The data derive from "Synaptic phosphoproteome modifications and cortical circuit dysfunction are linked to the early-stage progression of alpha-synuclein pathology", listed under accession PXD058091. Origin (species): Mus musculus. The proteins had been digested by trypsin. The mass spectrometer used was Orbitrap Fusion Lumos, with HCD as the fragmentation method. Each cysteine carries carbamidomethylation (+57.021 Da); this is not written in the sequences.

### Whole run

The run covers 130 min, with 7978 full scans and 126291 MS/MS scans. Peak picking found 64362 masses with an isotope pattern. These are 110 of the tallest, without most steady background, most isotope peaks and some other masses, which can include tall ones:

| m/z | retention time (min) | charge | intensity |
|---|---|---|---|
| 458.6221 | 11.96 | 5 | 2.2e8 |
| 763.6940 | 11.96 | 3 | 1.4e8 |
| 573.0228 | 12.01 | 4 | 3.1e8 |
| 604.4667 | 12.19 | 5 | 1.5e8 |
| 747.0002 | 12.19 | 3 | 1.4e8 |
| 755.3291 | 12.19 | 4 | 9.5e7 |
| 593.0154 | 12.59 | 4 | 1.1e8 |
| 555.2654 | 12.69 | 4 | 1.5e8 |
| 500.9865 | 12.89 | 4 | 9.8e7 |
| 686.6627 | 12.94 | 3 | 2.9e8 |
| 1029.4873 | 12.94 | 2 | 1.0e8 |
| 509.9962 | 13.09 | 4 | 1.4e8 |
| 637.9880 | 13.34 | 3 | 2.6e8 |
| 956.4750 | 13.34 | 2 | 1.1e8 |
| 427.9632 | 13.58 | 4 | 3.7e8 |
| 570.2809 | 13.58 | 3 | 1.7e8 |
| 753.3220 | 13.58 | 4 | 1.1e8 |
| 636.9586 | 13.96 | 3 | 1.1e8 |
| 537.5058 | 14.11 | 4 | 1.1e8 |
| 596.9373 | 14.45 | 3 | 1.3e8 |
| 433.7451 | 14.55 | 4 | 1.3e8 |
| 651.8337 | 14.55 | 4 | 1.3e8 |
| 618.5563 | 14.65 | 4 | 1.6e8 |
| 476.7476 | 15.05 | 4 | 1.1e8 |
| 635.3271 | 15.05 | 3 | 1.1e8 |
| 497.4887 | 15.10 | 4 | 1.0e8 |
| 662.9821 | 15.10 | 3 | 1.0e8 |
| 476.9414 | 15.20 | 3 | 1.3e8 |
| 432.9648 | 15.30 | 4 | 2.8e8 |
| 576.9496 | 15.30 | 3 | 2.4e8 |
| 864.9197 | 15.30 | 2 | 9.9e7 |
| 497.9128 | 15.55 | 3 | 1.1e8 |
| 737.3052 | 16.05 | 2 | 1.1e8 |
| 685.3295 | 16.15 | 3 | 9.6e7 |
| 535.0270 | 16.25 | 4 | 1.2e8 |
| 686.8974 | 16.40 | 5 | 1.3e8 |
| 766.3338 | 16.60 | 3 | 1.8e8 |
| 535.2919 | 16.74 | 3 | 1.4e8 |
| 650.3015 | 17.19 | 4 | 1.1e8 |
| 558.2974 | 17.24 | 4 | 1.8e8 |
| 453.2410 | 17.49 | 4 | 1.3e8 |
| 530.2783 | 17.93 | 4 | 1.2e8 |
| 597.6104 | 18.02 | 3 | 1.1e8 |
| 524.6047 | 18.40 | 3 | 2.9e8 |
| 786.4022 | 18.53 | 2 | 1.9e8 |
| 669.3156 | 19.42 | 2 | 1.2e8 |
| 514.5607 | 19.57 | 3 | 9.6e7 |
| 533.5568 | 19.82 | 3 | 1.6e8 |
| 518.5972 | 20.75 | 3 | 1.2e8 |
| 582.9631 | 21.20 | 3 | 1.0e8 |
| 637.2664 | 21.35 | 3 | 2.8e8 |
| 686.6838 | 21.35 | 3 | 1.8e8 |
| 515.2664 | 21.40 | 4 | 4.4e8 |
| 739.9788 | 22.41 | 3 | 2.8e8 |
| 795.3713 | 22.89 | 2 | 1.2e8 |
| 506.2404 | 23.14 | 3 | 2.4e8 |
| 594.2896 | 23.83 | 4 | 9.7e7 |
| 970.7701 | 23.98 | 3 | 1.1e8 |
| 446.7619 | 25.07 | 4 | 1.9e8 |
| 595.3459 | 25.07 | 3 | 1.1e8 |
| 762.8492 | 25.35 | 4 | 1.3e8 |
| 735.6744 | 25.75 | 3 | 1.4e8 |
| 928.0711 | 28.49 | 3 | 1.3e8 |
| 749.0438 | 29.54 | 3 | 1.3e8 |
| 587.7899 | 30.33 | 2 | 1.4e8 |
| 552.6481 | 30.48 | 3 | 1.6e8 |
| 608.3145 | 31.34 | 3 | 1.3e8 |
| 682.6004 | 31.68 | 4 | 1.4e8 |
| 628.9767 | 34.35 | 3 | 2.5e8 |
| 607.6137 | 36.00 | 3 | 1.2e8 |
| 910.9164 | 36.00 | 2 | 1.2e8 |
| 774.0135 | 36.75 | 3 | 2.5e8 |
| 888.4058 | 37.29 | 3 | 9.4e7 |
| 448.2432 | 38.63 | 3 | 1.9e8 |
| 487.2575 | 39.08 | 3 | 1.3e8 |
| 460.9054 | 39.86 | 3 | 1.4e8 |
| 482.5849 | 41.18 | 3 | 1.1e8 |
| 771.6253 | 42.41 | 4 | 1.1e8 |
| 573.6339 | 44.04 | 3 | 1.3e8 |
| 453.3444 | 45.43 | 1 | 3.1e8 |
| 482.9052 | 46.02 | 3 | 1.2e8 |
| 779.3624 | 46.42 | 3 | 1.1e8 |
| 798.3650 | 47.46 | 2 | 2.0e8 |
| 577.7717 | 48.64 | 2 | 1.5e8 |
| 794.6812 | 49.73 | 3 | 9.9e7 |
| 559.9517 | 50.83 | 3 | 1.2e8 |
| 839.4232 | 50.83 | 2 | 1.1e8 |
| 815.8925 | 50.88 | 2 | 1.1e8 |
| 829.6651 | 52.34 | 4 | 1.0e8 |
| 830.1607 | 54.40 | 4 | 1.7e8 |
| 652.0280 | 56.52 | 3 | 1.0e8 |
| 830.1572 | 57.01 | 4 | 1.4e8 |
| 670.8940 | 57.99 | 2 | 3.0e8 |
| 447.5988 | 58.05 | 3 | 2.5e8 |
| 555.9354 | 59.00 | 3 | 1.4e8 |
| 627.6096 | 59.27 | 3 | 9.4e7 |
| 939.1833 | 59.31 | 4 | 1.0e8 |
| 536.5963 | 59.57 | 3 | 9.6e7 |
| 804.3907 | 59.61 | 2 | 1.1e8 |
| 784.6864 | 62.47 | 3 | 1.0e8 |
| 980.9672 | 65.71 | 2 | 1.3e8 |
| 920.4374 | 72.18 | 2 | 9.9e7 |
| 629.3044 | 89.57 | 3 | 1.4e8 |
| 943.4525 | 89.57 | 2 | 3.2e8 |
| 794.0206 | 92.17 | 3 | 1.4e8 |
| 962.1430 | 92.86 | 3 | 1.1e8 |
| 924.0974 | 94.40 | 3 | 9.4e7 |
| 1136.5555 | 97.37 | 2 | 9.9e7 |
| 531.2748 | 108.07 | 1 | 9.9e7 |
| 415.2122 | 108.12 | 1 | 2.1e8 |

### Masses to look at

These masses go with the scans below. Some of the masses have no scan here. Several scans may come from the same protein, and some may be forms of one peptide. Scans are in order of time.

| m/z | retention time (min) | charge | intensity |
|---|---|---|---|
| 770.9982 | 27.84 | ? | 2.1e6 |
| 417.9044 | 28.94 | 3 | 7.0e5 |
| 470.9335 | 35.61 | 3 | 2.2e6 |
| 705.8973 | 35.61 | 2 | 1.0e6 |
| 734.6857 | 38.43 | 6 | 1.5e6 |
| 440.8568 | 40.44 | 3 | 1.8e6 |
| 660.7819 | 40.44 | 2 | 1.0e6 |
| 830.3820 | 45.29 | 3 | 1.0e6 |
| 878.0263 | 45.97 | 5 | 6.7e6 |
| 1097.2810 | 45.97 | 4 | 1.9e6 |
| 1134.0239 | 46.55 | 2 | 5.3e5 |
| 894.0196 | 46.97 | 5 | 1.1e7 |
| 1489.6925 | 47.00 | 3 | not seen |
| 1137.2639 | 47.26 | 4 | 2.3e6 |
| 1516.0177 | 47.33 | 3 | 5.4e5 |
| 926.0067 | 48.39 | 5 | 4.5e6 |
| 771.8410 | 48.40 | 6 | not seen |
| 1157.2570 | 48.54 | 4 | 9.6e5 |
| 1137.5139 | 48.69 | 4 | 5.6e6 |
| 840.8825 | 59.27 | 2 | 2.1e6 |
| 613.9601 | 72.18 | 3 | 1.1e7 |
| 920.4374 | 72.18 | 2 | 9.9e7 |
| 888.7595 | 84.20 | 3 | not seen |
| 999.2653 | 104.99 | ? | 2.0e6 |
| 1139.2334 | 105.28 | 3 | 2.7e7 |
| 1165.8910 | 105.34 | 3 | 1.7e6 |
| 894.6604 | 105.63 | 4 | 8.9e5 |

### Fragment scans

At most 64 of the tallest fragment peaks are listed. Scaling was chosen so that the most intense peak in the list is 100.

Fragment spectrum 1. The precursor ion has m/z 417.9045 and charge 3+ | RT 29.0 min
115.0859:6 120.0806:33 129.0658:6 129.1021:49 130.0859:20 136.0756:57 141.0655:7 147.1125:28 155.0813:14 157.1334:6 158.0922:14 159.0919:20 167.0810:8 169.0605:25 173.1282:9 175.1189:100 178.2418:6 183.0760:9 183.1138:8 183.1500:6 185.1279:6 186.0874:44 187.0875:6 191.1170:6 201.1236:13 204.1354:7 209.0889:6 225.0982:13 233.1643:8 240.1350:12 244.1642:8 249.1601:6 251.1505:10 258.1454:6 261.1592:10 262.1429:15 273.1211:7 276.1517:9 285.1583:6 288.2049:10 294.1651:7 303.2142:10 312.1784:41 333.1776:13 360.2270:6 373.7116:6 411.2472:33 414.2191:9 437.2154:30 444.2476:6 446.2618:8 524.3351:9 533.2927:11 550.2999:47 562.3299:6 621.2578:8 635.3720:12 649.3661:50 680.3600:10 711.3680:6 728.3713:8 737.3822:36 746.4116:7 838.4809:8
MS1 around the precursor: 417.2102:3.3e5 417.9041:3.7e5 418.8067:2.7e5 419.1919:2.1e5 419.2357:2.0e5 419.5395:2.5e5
Proposed peptide: YLHSLNIVHR
Probability correct: 0.98
Alternative assignments: none
Annotated peaks: 136.08 (imm. Y), 158.09 (y1-NH3+), 175.12 (y1+), 249.16 (a2+), 294.17 (y2-H2O+), 312.18 (y2+), 411.25 (y3+), 414.22 (b3+), 524.34 (y4+), 728.37 (b6+), 838.48 (y7+)

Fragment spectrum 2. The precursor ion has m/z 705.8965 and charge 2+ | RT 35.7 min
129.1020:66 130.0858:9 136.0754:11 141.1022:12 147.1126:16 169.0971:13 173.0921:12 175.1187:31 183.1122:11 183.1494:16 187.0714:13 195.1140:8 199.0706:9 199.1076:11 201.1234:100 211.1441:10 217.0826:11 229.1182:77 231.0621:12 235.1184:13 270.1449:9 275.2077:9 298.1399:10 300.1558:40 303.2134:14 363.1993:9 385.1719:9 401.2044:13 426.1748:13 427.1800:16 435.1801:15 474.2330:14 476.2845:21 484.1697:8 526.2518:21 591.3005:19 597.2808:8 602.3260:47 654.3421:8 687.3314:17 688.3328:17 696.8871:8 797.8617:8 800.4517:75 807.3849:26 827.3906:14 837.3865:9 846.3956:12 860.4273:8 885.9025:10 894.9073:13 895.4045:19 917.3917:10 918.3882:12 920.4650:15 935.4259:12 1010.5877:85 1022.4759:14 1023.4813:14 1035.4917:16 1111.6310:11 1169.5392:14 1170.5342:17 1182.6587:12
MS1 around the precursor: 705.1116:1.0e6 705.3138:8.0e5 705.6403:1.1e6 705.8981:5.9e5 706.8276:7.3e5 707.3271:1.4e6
Proposed peptide: DIATPIPAEEVKK
Probability correct: 0.99
Alternative assignments: none
Annotated peaks: 129.10 (y1-H2O+), 130.09 (y1-NH3+), 147.11 (y1+), 201.12 (a2+), 229.12 (b2+), 270.14 (internal ATP), 275.21 (y2+), 298.14 (internal PAE), 300.16 (b3+), 401.20 (b4+), 427.18 (internal PAEE), 526.25 (internal PAEEV), 654.34 (internal PAEEVK), 696.89 (p-H2O++), 800.45 (y7+), 1010.59 (y9+), 1111.63 (y10+)

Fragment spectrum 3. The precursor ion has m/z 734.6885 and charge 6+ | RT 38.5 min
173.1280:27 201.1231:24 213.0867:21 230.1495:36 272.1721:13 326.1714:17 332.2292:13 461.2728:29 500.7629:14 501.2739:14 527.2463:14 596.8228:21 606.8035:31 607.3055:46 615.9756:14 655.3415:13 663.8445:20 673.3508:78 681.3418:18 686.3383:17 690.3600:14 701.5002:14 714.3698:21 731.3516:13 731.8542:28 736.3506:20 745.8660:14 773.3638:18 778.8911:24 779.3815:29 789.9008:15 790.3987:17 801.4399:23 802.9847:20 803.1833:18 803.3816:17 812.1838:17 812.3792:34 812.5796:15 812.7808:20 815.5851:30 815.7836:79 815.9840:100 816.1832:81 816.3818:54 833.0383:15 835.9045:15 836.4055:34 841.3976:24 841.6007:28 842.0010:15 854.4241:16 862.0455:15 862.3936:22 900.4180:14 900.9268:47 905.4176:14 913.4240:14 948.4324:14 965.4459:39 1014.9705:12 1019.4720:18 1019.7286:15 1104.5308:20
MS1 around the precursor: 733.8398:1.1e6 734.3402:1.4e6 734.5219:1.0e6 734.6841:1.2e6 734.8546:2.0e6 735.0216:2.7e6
Proposed peptide: VTKPDLVHQEAVDKEESYESSGEHESLTM[+15.9949]ESLKPDEGKK as its M+1 isotope
Probability correct: 0.55
Alternative assignments: none
Annotated peaks: 173.13 (a2+), 201.12 (b2+), 332.23 (y3+), 461.27 (y4+), 501.27 (b9-NH3++), 655.34 (y6-H2O+), 673.35 (y6+), 681.34 (y12-NH3++), 789.90 (y14++), 790.40 (y14++ M+1), 801.44 (y7+), 833.04 (y22+++), 854.42 (y15++), 862.05 (y23+++)

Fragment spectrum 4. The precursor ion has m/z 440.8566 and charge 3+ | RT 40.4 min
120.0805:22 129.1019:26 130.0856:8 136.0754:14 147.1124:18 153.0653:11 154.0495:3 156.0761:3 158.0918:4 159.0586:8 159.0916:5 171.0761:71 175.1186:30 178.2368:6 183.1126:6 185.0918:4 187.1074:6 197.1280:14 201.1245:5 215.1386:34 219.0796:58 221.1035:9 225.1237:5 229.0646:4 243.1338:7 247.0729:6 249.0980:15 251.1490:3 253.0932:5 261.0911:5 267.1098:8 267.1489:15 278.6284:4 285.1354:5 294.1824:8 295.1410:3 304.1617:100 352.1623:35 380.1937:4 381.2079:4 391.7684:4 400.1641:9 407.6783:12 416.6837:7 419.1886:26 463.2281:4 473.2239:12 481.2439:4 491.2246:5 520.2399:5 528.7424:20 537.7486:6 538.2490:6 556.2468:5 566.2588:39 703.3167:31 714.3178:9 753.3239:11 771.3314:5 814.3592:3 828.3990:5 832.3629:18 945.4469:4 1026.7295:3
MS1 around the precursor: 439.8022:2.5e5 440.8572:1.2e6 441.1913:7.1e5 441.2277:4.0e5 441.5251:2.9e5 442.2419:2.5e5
Proposed peptide: DMELEHFDER
Probability correct: 0.99
Alternative assignments: none
Annotated peaks: 120.08 (imm. F), 158.09 (y1-NH3+), 175.12 (y1+), 215.14 (internal EL-CO), 219.08 (a2+), 225.12 (internal EL-H2O), 229.06 (b2-H2O+), 243.13 (internal EL), 247.07 (b2+), 249.10 (internal EH-H2O), 261.09 (internal ME), 267.11 (internal EH), 285.14 (internal HF), 304.16 (y2+), 352.16 (y5++), 380.19 (internal LEH), 400.16 (internal HFD), 407.68 (y6-H2O++), 416.68 (y6++), 419.19 (y3+), 473.22 (y7++), 528.74 (y8-H2O++), 537.75 (y8++), 538.25 (y8++ M+1), 566.26 (y4+), 703.32 (y5+), 814.36 (y6-H2O+), 832.36 (y6+), 945.45 (y7+)

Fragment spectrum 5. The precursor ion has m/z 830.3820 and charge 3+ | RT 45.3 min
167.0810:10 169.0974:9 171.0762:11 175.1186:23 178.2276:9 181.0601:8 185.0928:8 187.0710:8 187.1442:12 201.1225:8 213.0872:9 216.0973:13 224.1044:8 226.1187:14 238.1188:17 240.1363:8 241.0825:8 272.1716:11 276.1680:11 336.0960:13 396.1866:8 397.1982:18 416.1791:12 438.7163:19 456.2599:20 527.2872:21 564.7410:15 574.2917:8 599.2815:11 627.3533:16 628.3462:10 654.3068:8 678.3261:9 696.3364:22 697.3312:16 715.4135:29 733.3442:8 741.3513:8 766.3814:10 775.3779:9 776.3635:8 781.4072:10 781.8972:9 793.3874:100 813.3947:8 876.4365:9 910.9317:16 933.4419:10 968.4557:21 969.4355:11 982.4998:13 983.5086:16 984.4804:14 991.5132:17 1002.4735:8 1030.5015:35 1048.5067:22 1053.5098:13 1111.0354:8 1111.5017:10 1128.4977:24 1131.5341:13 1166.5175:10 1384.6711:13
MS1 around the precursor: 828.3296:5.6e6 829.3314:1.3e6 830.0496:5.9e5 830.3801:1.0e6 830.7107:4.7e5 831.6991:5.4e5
Proposed peptide: SGTSTPTTPGSTAITPGT[+79.9663]PPSYSSR as its M+1 isotope
Probability correct: 0.80
Alternative assignments: SGTSTPTTPGSTAIT[+79.9663]PGTPPSYSSR as its M+1 isotope - 0.10
Annotated peaks, taking the likeliest candidate: 175.12 (y1+), 336.10 (internal PGT[+79.9663]), 397.20 (y7++), 416.18 (b5-H2O+), 438.72 (y8-H3PO4++), 527.29 (internal PGSTAI), 564.74 (y10++), 599.28 (y5+), 678.33 (y6-H2O+), 696.34 (y6+), 733.34 (b8+), 775.38 (y7-H2O+), 776.36 (y7-NH3+), 793.39 (y7+), 876.44 (y8-H3PO4+), 933.44 (y9-H3PO4+), 1030.50 (y10-H3PO4+), 1131.53 (y11-H3PO4+)

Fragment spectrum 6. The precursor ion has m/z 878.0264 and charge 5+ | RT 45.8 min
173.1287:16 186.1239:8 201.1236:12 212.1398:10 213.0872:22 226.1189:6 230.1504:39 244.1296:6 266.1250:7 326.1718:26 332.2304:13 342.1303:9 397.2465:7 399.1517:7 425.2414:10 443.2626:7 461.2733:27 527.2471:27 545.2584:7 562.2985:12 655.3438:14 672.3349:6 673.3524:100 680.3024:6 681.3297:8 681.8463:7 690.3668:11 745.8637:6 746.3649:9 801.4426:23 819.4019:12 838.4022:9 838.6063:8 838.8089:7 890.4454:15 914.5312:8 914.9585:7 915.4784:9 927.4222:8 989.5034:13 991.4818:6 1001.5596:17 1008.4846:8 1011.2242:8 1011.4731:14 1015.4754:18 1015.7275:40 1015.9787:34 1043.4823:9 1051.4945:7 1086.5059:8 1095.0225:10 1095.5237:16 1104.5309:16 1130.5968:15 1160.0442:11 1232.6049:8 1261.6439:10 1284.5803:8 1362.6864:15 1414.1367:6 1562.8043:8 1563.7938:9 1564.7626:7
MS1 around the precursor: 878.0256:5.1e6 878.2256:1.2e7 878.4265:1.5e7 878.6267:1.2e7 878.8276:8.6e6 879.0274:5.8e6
Proposed peptide: VTKPDLVHQEAVDKEESYESSGEHESLTMESLKPDEGKK
Probability correct: 0.90
Alternative assignments: none
Annotated peaks: 173.13 (a2+), 201.12 (b2+), 326.17 (internal PDL), 332.23 (y3+), 342.13 (internal PDE), 399.15 (internal PDEG), 425.24 (internal PDLV), 443.26 (y4-H2O+), 461.27 (y4+), 527.25 (internal PDEGK), 562.30 (internal PDLVH), 655.34 (y6-H2O+), 672.33 (y18+++), 673.35 (y6+), 681.85 (y12++), 801.44 (y7+), 914.53 (y8+), 914.96 (y16++), 1001.56 (y9+), 1051.49 (y19++), 1086.51 (y20-NH3++), 1095.02 (y20++), 1095.52 (y20++ M+1), 1130.60 (y10+), 1261.64 (y11+), 1284.58 (y23++), 1362.69 (y12+), 1562.80 (y14+)

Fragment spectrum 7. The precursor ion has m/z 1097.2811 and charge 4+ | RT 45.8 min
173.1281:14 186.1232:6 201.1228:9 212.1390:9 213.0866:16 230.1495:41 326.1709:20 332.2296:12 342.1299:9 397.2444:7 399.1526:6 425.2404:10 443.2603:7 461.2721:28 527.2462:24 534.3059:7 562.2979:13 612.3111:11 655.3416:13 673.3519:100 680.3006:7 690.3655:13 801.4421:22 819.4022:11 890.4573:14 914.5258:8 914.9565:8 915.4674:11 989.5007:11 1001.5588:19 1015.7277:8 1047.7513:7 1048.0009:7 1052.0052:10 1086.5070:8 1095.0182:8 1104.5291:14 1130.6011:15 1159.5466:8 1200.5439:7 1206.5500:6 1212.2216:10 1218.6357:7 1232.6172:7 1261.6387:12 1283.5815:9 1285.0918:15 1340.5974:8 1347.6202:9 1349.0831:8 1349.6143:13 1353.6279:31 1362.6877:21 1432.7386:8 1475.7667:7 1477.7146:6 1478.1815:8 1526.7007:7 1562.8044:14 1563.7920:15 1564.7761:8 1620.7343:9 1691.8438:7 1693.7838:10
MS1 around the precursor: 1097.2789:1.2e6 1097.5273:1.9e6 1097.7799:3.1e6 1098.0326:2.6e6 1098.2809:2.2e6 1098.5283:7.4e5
Same neutral mass as scan 6, in a different charge state and at about the same time. Shared peaks include that scan's y8+, y9+, y10+, y11+, y12+, y14+, y16++ and y20++.
Proposed peptide: VTKPDLVHQEAVDKEESYESSGEHESLTMESLKPDEGKK
Probability correct: 0.90
Alternative assignments: none
Annotated peaks: 173.13 (a2+), 186.12 (internal GK), 201.12 (b2+), 212.14 (internal TK-H2O), 213.09 (internal PD), 230.15 (internal TK), 326.17 (internal PDL), 332.23 (y3+), 342.13 (internal PDE), 399.15 (internal PDEG), 425.24 (internal PDLV), 443.26 (y4-H2O+), 461.27 (y4+), 527.25 (internal PDEGK), 562.30 (internal PDLVH), 655.34 (y6-H2O+), 673.35 (y6+), 801.44 (y7+), 914.53 (y8+), 914.96 (y16++), 1001.56 (y9+), 1086.51 (y20-NH3++), 1095.02 (y20++), 1130.60 (y10+), 1159.55 (y21++), 1206.55 (b22-NH3++), 1218.64 (b11+), 1261.64 (y11+), 1340.60 (y24-NH3++), 1362.69 (y12+), 1432.74 (b13+), 1475.77 (y13+), 1562.80 (y14+), 1691.84 (y15+)

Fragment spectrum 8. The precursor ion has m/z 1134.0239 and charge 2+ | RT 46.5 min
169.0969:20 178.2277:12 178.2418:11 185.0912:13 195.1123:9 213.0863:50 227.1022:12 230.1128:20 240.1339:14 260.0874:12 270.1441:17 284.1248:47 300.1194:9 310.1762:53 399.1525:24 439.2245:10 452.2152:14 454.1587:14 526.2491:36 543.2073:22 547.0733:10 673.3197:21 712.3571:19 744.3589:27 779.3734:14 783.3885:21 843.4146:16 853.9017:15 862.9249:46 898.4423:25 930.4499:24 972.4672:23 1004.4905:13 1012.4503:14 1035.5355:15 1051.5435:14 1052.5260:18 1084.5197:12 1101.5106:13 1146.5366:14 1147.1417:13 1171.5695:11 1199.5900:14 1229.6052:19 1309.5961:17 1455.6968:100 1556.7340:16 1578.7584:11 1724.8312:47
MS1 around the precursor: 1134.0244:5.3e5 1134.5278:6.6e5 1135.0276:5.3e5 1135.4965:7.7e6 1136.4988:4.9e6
Proposed peptide: DGSPDAPATPEKEEVAFSEYK
Probability correct: 0.99
Alternative assignments: none
Annotated peaks: 169.10 (internal AP), 185.09 (internal SP), 213.09 (internal PD), 227.10 (internal PE), 240.13 (internal APA), 260.09 (b3+), 270.14 (internal PAT), 284.12 (internal PDA), 300.12 (internal SPD), 310.18 (y2+), 439.22 (y3+), 452.22 (internal PDAPA), 454.16 (b5-H2O+), 526.25 (y4+), 543.21 (b6+), 673.32 (y5+), 744.36 (y6+), 843.41 (y7+), 862.92 (y15++), 898.44 (y16++), 972.47 (y8+), 1004.49 (y18++), 1101.51 (y9+), 1229.61 (y10+), 1455.70 (y12+), 1556.73 (y13+), 1724.83 (y15+)

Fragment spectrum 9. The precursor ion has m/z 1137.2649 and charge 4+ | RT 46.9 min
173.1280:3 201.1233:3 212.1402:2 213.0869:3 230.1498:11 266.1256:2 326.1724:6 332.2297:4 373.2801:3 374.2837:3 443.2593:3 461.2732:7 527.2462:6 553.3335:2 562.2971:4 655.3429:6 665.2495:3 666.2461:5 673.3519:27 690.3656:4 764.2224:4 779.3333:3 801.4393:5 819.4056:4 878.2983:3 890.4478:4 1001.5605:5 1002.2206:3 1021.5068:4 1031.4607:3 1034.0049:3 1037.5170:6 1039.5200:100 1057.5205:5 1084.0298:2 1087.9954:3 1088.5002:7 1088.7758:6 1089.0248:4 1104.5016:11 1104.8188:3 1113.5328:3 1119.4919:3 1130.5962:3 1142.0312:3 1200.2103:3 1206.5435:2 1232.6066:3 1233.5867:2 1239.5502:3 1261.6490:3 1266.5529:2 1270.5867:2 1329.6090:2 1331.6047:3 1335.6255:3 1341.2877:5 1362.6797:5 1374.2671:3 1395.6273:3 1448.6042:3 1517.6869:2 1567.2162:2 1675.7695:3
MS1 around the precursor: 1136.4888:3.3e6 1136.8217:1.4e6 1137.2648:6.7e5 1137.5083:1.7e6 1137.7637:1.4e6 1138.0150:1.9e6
Proposed peptide: VTKPDLVHQEAVDKEES[+79.9663]YESSGEHES[+79.9663]LTMESLKPDEGKK
Probability correct: 0.10
Alternative assignments: VTKPDLVHQEAVDKEESYES[+79.9663]SGEHES[+79.9663]LTMESLKPDEGKK - 0.10; VTKPDLVHQEAVDKEES[+79.9663]YES[+79.9663]SGEHESLTMESLKPDEGKK - 0.10; VTKPDLVHQEAVDKEES[+79.9663]YESS[+79.9663]GEHESLTMESLKPDEGKK - 0.10
Annotated peaks, taking the likeliest candidate: 173.13 (a2+), 201.12 (b2+), 326.17 (internal PDL), 332.23 (y3+), 443.26 (y4-H2O+), 461.27 (y4+), 527.25 (internal PDEGK), 562.30 (internal PDLVH), 655.34 (y6-H2O+), 673.35 (y6+), 801.44 (y7+), 1001.56 (y9+), 1130.60 (y10+), 1261.65 (y11+), 1270.59 (b23-H3PO4++), 1362.68 (y12+), 1374.27 (y35+++)

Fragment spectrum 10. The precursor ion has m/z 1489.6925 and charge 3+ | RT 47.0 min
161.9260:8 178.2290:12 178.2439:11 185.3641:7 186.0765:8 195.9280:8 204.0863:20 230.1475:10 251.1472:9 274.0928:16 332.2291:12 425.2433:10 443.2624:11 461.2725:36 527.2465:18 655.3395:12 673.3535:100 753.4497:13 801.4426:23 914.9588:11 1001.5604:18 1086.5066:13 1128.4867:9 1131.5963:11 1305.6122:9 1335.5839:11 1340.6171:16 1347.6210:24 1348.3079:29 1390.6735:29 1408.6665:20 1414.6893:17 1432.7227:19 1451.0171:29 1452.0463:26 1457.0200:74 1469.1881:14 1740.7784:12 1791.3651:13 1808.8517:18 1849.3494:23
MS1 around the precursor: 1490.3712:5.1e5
Proposed peptide: VTKPDLVHQEAVDKEES[+79.9663]YESSGEHESLTMESLKPDEGKK as its M+1 isotope
Probability correct: 0.15
Alternative assignments: VTKPDLVHQEAVDKEESYES[+79.9663]SGEHESLTMESLKPDEGKK as its M+1 isotope - 0.15; VTKPDLVHQEAVDKEESYESS[+79.9663]GEHESLTMESLKPDEGKK as its M+1 isotope - 0.15
Annotated peaks, taking the likeliest candidate: 332.23 (y3+), 443.26 (y4-H2O+), 461.27 (y4+), 527.25 (internal PDEGK), 655.34 (y6-H2O+), 673.35 (y6+), 753.45 (b7+), 801.44 (y7+), 914.96 (y16++), 1001.56 (y9+), 1086.51 (y20-NH3++)

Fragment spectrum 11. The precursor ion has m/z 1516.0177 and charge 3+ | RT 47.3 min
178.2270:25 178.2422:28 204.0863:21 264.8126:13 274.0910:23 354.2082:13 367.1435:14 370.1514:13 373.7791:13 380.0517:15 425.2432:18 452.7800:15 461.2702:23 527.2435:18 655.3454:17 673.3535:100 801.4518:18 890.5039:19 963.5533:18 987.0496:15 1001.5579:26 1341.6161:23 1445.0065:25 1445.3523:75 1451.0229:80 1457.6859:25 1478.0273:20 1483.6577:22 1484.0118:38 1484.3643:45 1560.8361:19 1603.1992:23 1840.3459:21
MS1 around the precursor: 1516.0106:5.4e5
Proposed peptide: no reliable match

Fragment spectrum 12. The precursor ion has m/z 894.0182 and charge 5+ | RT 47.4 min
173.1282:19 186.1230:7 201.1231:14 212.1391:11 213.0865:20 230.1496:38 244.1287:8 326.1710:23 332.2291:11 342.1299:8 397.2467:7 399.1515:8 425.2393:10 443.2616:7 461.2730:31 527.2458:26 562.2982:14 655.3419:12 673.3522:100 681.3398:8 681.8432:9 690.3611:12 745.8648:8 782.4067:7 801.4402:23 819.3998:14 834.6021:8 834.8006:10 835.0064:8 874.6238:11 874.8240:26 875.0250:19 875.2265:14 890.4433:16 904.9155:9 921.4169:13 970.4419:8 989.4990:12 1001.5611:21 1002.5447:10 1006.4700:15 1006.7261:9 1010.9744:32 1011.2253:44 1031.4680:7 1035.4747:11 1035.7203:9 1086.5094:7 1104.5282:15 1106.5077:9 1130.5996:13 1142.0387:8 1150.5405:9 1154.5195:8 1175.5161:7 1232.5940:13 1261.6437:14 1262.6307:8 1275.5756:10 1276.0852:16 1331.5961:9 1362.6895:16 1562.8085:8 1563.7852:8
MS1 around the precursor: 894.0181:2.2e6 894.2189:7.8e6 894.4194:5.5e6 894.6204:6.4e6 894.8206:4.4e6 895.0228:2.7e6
Proposed peptide: VTKPDLVHQEAVDKEESYES[+79.9663]SGEHESLTMESLKPDEGKK
Probability correct: 0.40
Alternative assignments: VTKPDLVHQEAVDKEESYESS[+79.9663]GEHESLTMESLKPDEGKK - 0.30; VTKPDLVHQEAVDKEES[+79.9663]YESSGEHESLTMESLKPDEGKK - 0.10
Annotated peaks, taking the likeliest candidate: 173.13 (a2+), 201.12 (b2+), 326.17 (internal PDL), 332.23 (y3+), 342.13 (internal PDE), 399.15 (internal PDEG), 425.24 (internal PDLV), 443.26 (y4-H2O+), 461.27 (y4+), 527.25 (internal PDEGK), 562.30 (internal PDLVH), 655.34 (y6-H2O+), 673.35 (y6+), 681.84 (y12++), 690.36 (internal PDLVHQ), 801.44 (y7+), 1001.56 (y9+), 1130.60 (y10+), 1150.54 (y21-H3PO4++), 1261.64 (y11+), 1275.58 (y23-H3PO4++), 1276.09 (y23-H3PO4++ M+1), 1362.69 (y12+), 1562.81 (y14+)

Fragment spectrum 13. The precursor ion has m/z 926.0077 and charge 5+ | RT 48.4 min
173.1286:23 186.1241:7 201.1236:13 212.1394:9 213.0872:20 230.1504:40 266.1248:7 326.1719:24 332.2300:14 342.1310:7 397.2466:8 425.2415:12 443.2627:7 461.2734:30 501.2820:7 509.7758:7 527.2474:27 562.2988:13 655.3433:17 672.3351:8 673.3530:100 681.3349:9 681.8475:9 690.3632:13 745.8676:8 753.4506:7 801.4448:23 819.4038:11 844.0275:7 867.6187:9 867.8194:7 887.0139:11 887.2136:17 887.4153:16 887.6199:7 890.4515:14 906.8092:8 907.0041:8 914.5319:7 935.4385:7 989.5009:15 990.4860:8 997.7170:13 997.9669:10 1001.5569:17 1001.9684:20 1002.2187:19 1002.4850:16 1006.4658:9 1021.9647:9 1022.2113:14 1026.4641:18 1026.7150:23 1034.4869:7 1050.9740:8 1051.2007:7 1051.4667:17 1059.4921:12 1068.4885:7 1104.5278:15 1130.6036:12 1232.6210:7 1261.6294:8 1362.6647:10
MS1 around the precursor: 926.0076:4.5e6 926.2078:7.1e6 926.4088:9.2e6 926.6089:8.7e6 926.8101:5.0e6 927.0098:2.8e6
Proposed peptide: VTKPDLVHQEAVDKEES[+79.9663]YES[+79.9663]SGEHES[+79.9663]LTMESLKPDEGKK
Probability correct: 0.10
Alternative assignments: VTKPDLVHQEAVDKEES[+79.9663]YES[+79.9663]S[+79.9663]GEHESLTMESLKPDEGKK - 0.10; VTKPDLVHQEAVDKEES[+79.9663]YESS[+79.9663]GEHES[+79.9663]LTMESLKPDEGKK - 0.10; VTKPDLVHQEAVDKEESYES[+79.9663]S[+79.9663]GEHES[+79.9663]LTMESLKPDEGKK - 0.10
Annotated peaks, taking the likeliest candidate: 173.13 (a2+), 201.12 (b2+), 326.17 (internal PDL), 332.23 (y3+), 342.13 (internal PDE), 425.24 (internal PDLV), 443.26 (y4-H2O+), 461.27 (y4+), 501.28 (y9++), 527.25 (internal PDEGK), 562.30 (internal PDLVH), 655.34 (y6-H2O+), 673.35 (y6+), 681.85 (y12++), 753.45 (b7+), 801.44 (y7+), 914.53 (y8+), 1001.56 (y9+), 1130.60 (y10+), 1261.63 (y11+)

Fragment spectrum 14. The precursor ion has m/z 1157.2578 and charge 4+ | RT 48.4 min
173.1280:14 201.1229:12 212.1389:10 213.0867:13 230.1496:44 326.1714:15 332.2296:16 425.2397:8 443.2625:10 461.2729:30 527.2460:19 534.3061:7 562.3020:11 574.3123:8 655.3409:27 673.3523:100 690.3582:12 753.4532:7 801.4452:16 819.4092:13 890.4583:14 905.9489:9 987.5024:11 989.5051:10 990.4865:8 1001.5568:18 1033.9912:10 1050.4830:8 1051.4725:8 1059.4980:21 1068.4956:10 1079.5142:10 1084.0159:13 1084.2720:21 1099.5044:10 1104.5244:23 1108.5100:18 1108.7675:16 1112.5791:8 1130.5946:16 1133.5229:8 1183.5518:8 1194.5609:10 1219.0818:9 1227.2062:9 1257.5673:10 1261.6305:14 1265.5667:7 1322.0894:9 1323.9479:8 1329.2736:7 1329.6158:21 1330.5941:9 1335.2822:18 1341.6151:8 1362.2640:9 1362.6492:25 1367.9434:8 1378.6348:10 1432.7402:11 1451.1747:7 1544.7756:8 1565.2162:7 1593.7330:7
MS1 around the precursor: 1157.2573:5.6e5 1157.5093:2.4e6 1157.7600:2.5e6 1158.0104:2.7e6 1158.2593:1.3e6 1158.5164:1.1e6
Proposed peptide: VTKPDLVHQEAVDKEES[+79.9663]YES[+79.9663]SGEHES[+79.9663]LTMESLKPDEGKK
Probability correct: 0.15
Alternative assignments: VTKPDLVHQEAVDKEES[+79.9663]YESS[+79.9663]GEHES[+79.9663]LTMESLKPDEGKK - 0.15; VTKPDLVHQEAVDKEESYES[+79.9663]S[+79.9663]GEHES[+79.9663]LTMESLKPDEGKK - 0.10; VTKPDLVHQEAVDKEES[+79.9663]Y[+79.9663]ESSGEHES[+79.9663]LTMESLKPDEGKK - 0.10
Annotated peaks, taking the likeliest candidate: 173.13 (a2+), 201.12 (b2+), 326.17 (internal PDL), 332.23 (y3+), 425.24 (internal PDLV), 443.26 (y4-H2O+), 461.27 (y4+), 527.25 (internal PDEGK), 574.31 (b10++), 655.34 (y6-H2O+), 673.35 (y6+), 690.36 (internal PDLVHQ), 753.45 (b7+), 801.45 (y7+), 905.95 (y16-H3PO4++), 1001.56 (y9+), 1112.58 (y10-H2O+), 1130.59 (y10+), 1261.63 (y11+), 1432.74 (b13+), 1544.78 (y14-H3PO4+)

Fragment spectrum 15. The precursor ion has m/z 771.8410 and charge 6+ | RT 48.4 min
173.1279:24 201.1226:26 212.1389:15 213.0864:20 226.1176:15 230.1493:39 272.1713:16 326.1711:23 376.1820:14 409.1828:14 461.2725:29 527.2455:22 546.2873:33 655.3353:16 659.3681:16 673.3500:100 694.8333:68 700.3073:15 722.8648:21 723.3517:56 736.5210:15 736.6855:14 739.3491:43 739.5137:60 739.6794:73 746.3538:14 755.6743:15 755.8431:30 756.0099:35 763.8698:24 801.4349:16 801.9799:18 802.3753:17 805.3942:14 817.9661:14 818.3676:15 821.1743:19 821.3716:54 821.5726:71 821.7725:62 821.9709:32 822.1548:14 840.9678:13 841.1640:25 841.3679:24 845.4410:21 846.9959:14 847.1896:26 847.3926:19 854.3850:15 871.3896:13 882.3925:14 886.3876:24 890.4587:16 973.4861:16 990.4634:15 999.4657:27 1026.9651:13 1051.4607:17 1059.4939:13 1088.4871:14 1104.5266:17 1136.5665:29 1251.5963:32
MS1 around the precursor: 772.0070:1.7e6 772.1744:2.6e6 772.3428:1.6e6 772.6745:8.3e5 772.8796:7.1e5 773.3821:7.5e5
Proposed peptide: no reliable match

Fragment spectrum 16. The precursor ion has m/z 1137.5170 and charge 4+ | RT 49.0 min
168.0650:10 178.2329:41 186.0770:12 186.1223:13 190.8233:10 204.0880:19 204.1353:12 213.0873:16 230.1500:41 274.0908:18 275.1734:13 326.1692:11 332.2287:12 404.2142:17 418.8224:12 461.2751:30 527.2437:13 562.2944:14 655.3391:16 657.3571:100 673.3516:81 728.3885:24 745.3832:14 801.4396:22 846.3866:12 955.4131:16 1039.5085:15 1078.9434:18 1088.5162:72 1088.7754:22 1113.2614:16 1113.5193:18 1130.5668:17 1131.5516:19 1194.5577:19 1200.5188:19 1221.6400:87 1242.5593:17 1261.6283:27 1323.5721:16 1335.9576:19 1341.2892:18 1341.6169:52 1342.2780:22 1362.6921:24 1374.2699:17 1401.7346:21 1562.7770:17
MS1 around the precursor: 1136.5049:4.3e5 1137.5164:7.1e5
Proposed peptide: no confident match

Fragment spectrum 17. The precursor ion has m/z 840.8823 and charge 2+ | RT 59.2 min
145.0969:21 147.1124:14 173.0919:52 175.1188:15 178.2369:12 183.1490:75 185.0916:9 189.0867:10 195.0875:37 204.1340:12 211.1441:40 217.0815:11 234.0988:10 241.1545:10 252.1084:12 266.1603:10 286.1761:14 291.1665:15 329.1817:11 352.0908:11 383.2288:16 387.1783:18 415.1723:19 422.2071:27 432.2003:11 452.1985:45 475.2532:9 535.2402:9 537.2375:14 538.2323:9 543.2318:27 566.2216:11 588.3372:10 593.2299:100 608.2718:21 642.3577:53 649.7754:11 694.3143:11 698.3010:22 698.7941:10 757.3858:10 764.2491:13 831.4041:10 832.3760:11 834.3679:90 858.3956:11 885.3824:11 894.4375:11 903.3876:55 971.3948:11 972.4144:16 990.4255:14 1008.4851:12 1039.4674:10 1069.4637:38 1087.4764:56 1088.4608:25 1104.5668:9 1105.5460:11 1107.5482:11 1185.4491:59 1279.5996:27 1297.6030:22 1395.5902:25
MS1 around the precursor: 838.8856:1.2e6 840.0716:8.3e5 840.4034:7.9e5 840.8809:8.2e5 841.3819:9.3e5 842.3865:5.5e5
Proposed peptide: TAIPLPSS[+79.9663]PEADMSGK
Probability correct: 0.98
Alternative assignments: none
Annotated peaks: 145.10 (a2+), 147.11 (y1+), 173.09 (b2+), 183.15 (internal IP-CO), 185.09 (internal PS), 204.13 (y2+), 211.14 (internal IP), 286.18 (b3+), 291.17 (y3+), 352.09 (internal PSS[+79.9663]), 383.23 (b4+), 422.21 (y4+), 452.20 (y9-H3PO4++), 537.24 (y5+), 593.23 (y11++), 608.27 (y6+), 649.78 (y12++), 698.30 (y13++), 832.38 (p-NH3++), 834.37 (y8+), 903.39 (y9-H3PO4+), 990.43 (y10-H3PO4+), 1087.48 (y11-H3PO4+), 1185.45 (y11+), 1297.60 (y13-H3PO4+), 1395.59 (y13+)

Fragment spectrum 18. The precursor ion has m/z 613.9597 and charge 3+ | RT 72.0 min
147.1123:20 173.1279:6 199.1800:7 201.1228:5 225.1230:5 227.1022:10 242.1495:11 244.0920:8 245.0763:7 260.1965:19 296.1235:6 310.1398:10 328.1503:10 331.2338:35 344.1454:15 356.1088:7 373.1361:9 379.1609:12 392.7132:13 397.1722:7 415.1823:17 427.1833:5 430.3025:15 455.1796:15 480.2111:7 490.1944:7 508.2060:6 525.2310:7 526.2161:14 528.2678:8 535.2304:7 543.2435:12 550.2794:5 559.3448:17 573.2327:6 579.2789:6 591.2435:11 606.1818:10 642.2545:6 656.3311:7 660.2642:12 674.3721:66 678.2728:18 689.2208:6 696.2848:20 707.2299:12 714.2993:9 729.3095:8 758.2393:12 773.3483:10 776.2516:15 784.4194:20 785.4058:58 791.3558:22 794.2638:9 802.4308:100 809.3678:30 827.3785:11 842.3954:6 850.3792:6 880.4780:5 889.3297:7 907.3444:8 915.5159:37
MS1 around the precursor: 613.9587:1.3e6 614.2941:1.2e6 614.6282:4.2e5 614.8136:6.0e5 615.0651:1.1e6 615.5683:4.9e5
Proposed peptide: ETS[+79.9663]PETSLIQDEVALK
Probability correct: 0.85
Alternative assignments: ET[+79.9663]SPETSLIQDEVALK - 0.15
Annotated peaks, taking the likeliest candidate: 147.11 (y1+), 173.13 (internal SL-CO), 201.12 (internal SL), 227.10 (internal PE), 242.15 (internal IQ), 244.09 (internal QD), 245.08 (internal DE), 260.20 (y2+), 310.14 (internal PET-H2O), 328.15 (internal PET), 331.23 (y3+), 344.15 (internal DEV), 373.14 (internal QDE), 392.71 (y7-H2O++), 397.17 (b4-H3PO4+), 415.18 (internal PETS), 430.30 (y4+), 526.22 (b5-H3PO4+), 528.27 (internal PETSL), 559.34 (y5+), 606.18 (b5-H2O+), 674.37 (y6+), 707.23 (b6-H2O+), 714.30 (b7-H3PO4+), 784.42 (y7-H2O+), 785.41 (y7-NH3+), 794.26 (b7-H2O+), 802.43 (y7+), 827.38 (b8-H3PO4+), 907.34 (b8-H2O+), 915.52 (y8+)

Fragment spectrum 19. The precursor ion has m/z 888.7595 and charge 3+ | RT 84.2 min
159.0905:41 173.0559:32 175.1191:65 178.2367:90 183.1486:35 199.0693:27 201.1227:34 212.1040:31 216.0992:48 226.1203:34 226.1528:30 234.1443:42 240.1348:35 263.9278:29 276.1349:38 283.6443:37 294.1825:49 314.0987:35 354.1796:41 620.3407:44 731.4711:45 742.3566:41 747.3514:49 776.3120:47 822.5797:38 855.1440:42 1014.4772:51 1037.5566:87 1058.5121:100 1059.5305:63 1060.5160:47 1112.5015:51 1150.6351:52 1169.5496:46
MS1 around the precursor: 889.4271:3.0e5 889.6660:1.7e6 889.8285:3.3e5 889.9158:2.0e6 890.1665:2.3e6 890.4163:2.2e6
Proposed peptide: no reliable match

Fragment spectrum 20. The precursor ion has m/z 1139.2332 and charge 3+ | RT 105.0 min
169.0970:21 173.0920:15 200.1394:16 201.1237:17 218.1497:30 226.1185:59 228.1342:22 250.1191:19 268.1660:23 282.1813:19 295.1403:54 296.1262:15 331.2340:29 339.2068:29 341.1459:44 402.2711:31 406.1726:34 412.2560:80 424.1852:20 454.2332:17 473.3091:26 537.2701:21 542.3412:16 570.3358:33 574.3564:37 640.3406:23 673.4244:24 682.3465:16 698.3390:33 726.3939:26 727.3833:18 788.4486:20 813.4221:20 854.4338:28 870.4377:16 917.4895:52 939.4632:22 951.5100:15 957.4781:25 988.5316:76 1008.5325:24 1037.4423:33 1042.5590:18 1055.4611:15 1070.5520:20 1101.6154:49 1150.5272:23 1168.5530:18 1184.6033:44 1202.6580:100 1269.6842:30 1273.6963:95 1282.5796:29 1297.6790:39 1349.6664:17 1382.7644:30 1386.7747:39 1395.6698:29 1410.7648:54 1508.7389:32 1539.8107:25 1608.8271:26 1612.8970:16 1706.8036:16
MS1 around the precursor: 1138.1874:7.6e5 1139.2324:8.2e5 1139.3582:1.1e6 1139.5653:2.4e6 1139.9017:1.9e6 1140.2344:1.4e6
Proposed peptide: RLSNVSS[+79.9663]SGSINLLES[+79.9663]PQLATLAEDVTAALAK
Probability correct: 0.40
Alternative assignments: RLSNVSSS[+79.9663]GSINLLES[+79.9663]PQLATLAEDVTAALAK - 0.35; RLSNVS[+79.9663]SSGSINLLES[+79.9663]PQLATLAEDVTAALAK - 0.20
Annotated peaks, taking the likeliest candidate: 173.09 (internal AT), 200.14 (y2-H2O+), 201.12 (y2-NH3+), 218.15 (y2+), 226.12 (internal PQ), 228.13 (internal IN), 331.23 (y3+), 402.27 (y4+), 454.23 (b4-NH3+), 473.31 (y5+), 542.34 (a5+), 570.34 (b5+), 574.36 (y6+), 640.34 (b6-NH3+), 673.42 (y7+), 698.34 (b13++), 726.39 (b7-H3PO4+), 788.45 (y8+), 813.42 (b8-H3PO4+), 870.44 (b9-H3PO4+), 917.49 (y9+), 957.48 (b10-H3PO4+), 988.53 (y10+), 1037.44 (b10-H2O+), 1055.46 (b10+), 1070.55 (b11-H3PO4+), 1101.62 (y11+), 1150.53 (b11-H2O+), 1168.55 (b11+), 1184.60 (b12-H3PO4+), 1202.66 (y12+), 1273.70 (y13+), 1282.58 (b12+), 1297.68 (b13-H3PO4+), 1386.77 (y14+), 1395.67 (b13+), 1410.76 (b14-H3PO4+), 1508.74 (b14+), 1539.81 (b15-H3PO4+), 1706.80 (b16-H3PO4+)

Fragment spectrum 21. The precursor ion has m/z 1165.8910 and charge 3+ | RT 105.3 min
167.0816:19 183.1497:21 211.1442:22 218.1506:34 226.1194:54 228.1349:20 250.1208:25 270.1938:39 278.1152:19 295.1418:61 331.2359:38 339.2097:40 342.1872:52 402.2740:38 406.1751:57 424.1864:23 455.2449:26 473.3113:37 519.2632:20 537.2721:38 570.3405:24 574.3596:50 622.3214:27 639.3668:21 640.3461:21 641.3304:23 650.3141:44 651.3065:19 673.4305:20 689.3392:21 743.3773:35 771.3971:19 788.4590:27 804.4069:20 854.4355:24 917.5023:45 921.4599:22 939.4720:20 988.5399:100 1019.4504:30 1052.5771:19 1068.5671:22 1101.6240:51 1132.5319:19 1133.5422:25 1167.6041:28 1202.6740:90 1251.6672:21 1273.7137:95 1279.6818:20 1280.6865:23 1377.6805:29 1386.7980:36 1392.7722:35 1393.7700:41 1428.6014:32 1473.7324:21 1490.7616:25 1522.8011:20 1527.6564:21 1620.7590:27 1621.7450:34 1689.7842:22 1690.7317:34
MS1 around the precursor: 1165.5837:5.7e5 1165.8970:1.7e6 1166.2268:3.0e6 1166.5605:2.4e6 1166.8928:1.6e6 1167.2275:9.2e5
Proposed peptide: RLSNVSSS[+79.9663]GS[+79.9663]INLLES[+79.9663]PQLATLAEDVTAALAK
Probability correct: 0.20
Alternative assignments: RLSNVSS[+79.9663]SGS[+79.9663]INLLES[+79.9663]PQLATLAEDVTAALAK - 0.20; RLSNVS[+79.9663]SSGS[+79.9663]INLLES[+79.9663]PQLATLAEDVTAALAK - 0.15; RLSNVSS[+79.9663]S[+79.9663]GSINLLES[+79.9663]PQLATLAEDVTAALAK - 0.10
Annotated peaks, taking the likeliest candidate: 218.15 (y2+), 226.12 (internal PQ), 228.13 (internal IN), 270.19 (b2+), 331.24 (y3+), 402.27 (y4+), 473.31 (y5+), 570.34 (b5+), 574.36 (y6+), 639.37 (b6-H2O+), 640.35 (b6-NH3+), 673.43 (y7+), 689.34 (b13-H3PO4++), 788.46 (y8+), 917.50 (y9+), 988.54 (y10+), 1101.62 (y11+), 1202.67 (y12+), 1273.71 (y13+), 1386.80 (y14+), 1490.76 (b14-H3PO4+)

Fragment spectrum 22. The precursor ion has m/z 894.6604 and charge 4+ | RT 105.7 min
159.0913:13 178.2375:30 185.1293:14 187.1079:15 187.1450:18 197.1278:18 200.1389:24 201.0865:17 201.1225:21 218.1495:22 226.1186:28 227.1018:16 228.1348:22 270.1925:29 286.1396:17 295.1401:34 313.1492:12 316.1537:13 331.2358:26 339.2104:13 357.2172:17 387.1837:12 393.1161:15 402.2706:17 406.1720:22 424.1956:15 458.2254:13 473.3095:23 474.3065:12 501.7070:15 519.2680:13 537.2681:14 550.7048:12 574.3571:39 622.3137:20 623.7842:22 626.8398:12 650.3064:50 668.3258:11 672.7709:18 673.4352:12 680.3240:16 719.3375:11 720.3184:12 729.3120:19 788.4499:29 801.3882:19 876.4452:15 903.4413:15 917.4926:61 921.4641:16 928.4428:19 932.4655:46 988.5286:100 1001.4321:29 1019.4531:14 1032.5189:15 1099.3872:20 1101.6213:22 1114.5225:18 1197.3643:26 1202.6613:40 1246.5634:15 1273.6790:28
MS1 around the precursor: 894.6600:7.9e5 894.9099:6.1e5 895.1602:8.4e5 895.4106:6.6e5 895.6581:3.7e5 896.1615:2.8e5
Proposed peptide: RLS[+79.9663]NVSS[+79.9663]S[+79.9663]GSINLLES[+79.9663]PQLATLAEDVTAALAK
Probability correct: 0.20
Alternative assignments: RLS[+79.9663]NVS[+79.9663]SS[+79.9663]GSINLLES[+79.9663]PQLATLAEDVTAALAK - 0.15; RLS[+79.9663]NVS[+79.9663]S[+79.9663]SGSINLLES[+79.9663]PQLATLAEDVTAALAK - 0.15; RLS[+79.9663]NVSSS[+79.9663]GS[+79.9663]INLLES[+79.9663]PQLATLAEDVTAALAK - 0.15
Annotated peaks, taking the likeliest candidate: 185.13 (internal LA), 187.11 (internal VS), 200.14 (y2-H2O+), 201.09 (internal AE), 201.12 (y2-NH3+), 218.15 (y2+), 226.12 (internal PQ), 228.13 (internal IN), 270.19 (b2+), 331.24 (y3+), 339.21 (b3-H3PO4+), 393.12 (internal S[+79.9663]PQ), 402.27 (y4+), 473.31 (y5+), 574.36 (y6+), 650.31 (b5+), 672.77 (b12-H3PO4++), 720.32 (b6-NH3+), 729.31 (b13-H3PO4++), 788.45 (y8+), 917.49 (y9+), 988.53 (y10+), 1101.62 (y11+), 1197.36 (b10-H2O+), 1202.66 (y12+)

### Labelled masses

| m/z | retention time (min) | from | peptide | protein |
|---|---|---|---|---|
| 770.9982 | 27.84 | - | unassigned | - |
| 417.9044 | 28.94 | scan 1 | YLHSLNIVHR | Dclk1 |
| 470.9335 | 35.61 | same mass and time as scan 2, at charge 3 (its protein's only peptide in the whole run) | DIATPIPAEEVKK | Cadps2 (rests on one peptide) |
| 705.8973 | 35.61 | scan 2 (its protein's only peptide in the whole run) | DIATPIPAEEVKK | Cadps2 (rests on one peptide) |
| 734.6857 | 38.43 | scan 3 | VTKPDLVHQEAVDKEESYESSGEHESLTM[+15.9949]ESLKPDEGKK as its M+1 isotope (uncertain) | Map2, if the peptide is right |
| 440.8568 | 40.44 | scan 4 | DMELEHFDER | Dclk1 |
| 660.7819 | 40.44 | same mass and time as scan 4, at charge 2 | DMELEHFDER | Dclk1 |
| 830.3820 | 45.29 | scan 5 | SGTSTPTTPGSTAITPGT[+79.9663]PPSYSSR as its M+1 isotope (site uncertain) | Map2 |
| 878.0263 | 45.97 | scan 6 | VTKPDLVHQEAVDKEESYESSGEHESLTMESLKPDEGKK | Map2 |
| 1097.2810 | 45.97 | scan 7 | VTKPDLVHQEAVDKEESYESSGEHESLTMESLKPDEGKK | Map2 |
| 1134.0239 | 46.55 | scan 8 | DGSPDAPATPEKEEVAFSEYK | Map2 |
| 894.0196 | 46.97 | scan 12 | VTKPDLVHQEAVDKEESYES[+79.9663]SGEHESLTMESLKPDEGKK (site uncertain) | Map2 |
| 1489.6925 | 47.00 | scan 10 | VTKPDLVHQEAVDKEES[+79.9663]YESSGEHESLTMESLKPDEGKK as its M+1 isotope (only a guess) | Map2, if the peptide is right |
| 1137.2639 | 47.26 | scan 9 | VTKPDLVHQEAVDKEES[+79.9663]YESSGEHES[+79.9663]LTMESLKPDEGKK (only a guess) | Map2, if the peptide is right |
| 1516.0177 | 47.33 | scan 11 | unassigned | - |
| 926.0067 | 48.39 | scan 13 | VTKPDLVHQEAVDKEES[+79.9663]YES[+79.9663]SGEHES[+79.9663]LTMESLKPDEGKK (only a guess) | Map2, if the peptide is right |
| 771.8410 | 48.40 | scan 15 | unassigned | - |
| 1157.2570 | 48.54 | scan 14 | VTKPDLVHQEAVDKEES[+79.9663]YES[+79.9663]SGEHES[+79.9663]LTMESLKPDEGKK (only a guess) | Map2, if the peptide is right |
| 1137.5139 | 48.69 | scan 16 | unassigned | - |
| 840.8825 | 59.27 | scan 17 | TAIPLPSS[+79.9663]PEADMSGK | Nuak1 |
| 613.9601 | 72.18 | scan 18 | ETS[+79.9663]PETSLIQDEVALK (site uncertain) | Map2 |
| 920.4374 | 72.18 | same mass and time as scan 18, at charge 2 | ETS[+79.9663]PETSLIQDEVALK (site uncertain) | Map2 |
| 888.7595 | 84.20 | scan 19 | unassigned | - |
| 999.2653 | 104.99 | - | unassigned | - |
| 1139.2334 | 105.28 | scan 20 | RLSNVSS[+79.9663]SGSINLLES[+79.9663]PQLATLAEDVTAALAK (site uncertain) | Map2 |
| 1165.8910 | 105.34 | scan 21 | RLSNVSSS[+79.9663]GS[+79.9663]INLLES[+79.9663]PQLATLAEDVTAALAK (only a guess) | Map2, if the peptide is right |
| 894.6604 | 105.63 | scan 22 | RLS[+79.9663]NVSS[+79.9663]S[+79.9663]GSINLLES[+79.9663]PQLATLAEDVTAALAK (only a guess) | Map2, if the peptide is right |

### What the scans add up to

- Scans 1 and 4: 2 peptides of Serine/threonine-protein kinase DCLK1 (Dclk1, Q9JLM8). These scans cover residues 6-15 and 517-526 of its 756 residues.
- Scans 5, 6, 7, 8, 12, 18 and 20: 5 peptides of Microtubule-associated protein 2 (Map2, P20357). These scans cover residues 1120-1174, 1350-1370, 1592-1616 and 1794-1825 of its 1828 residues. Scans 3, 9, 10, 13, 14, 21 and 22 may belong here too.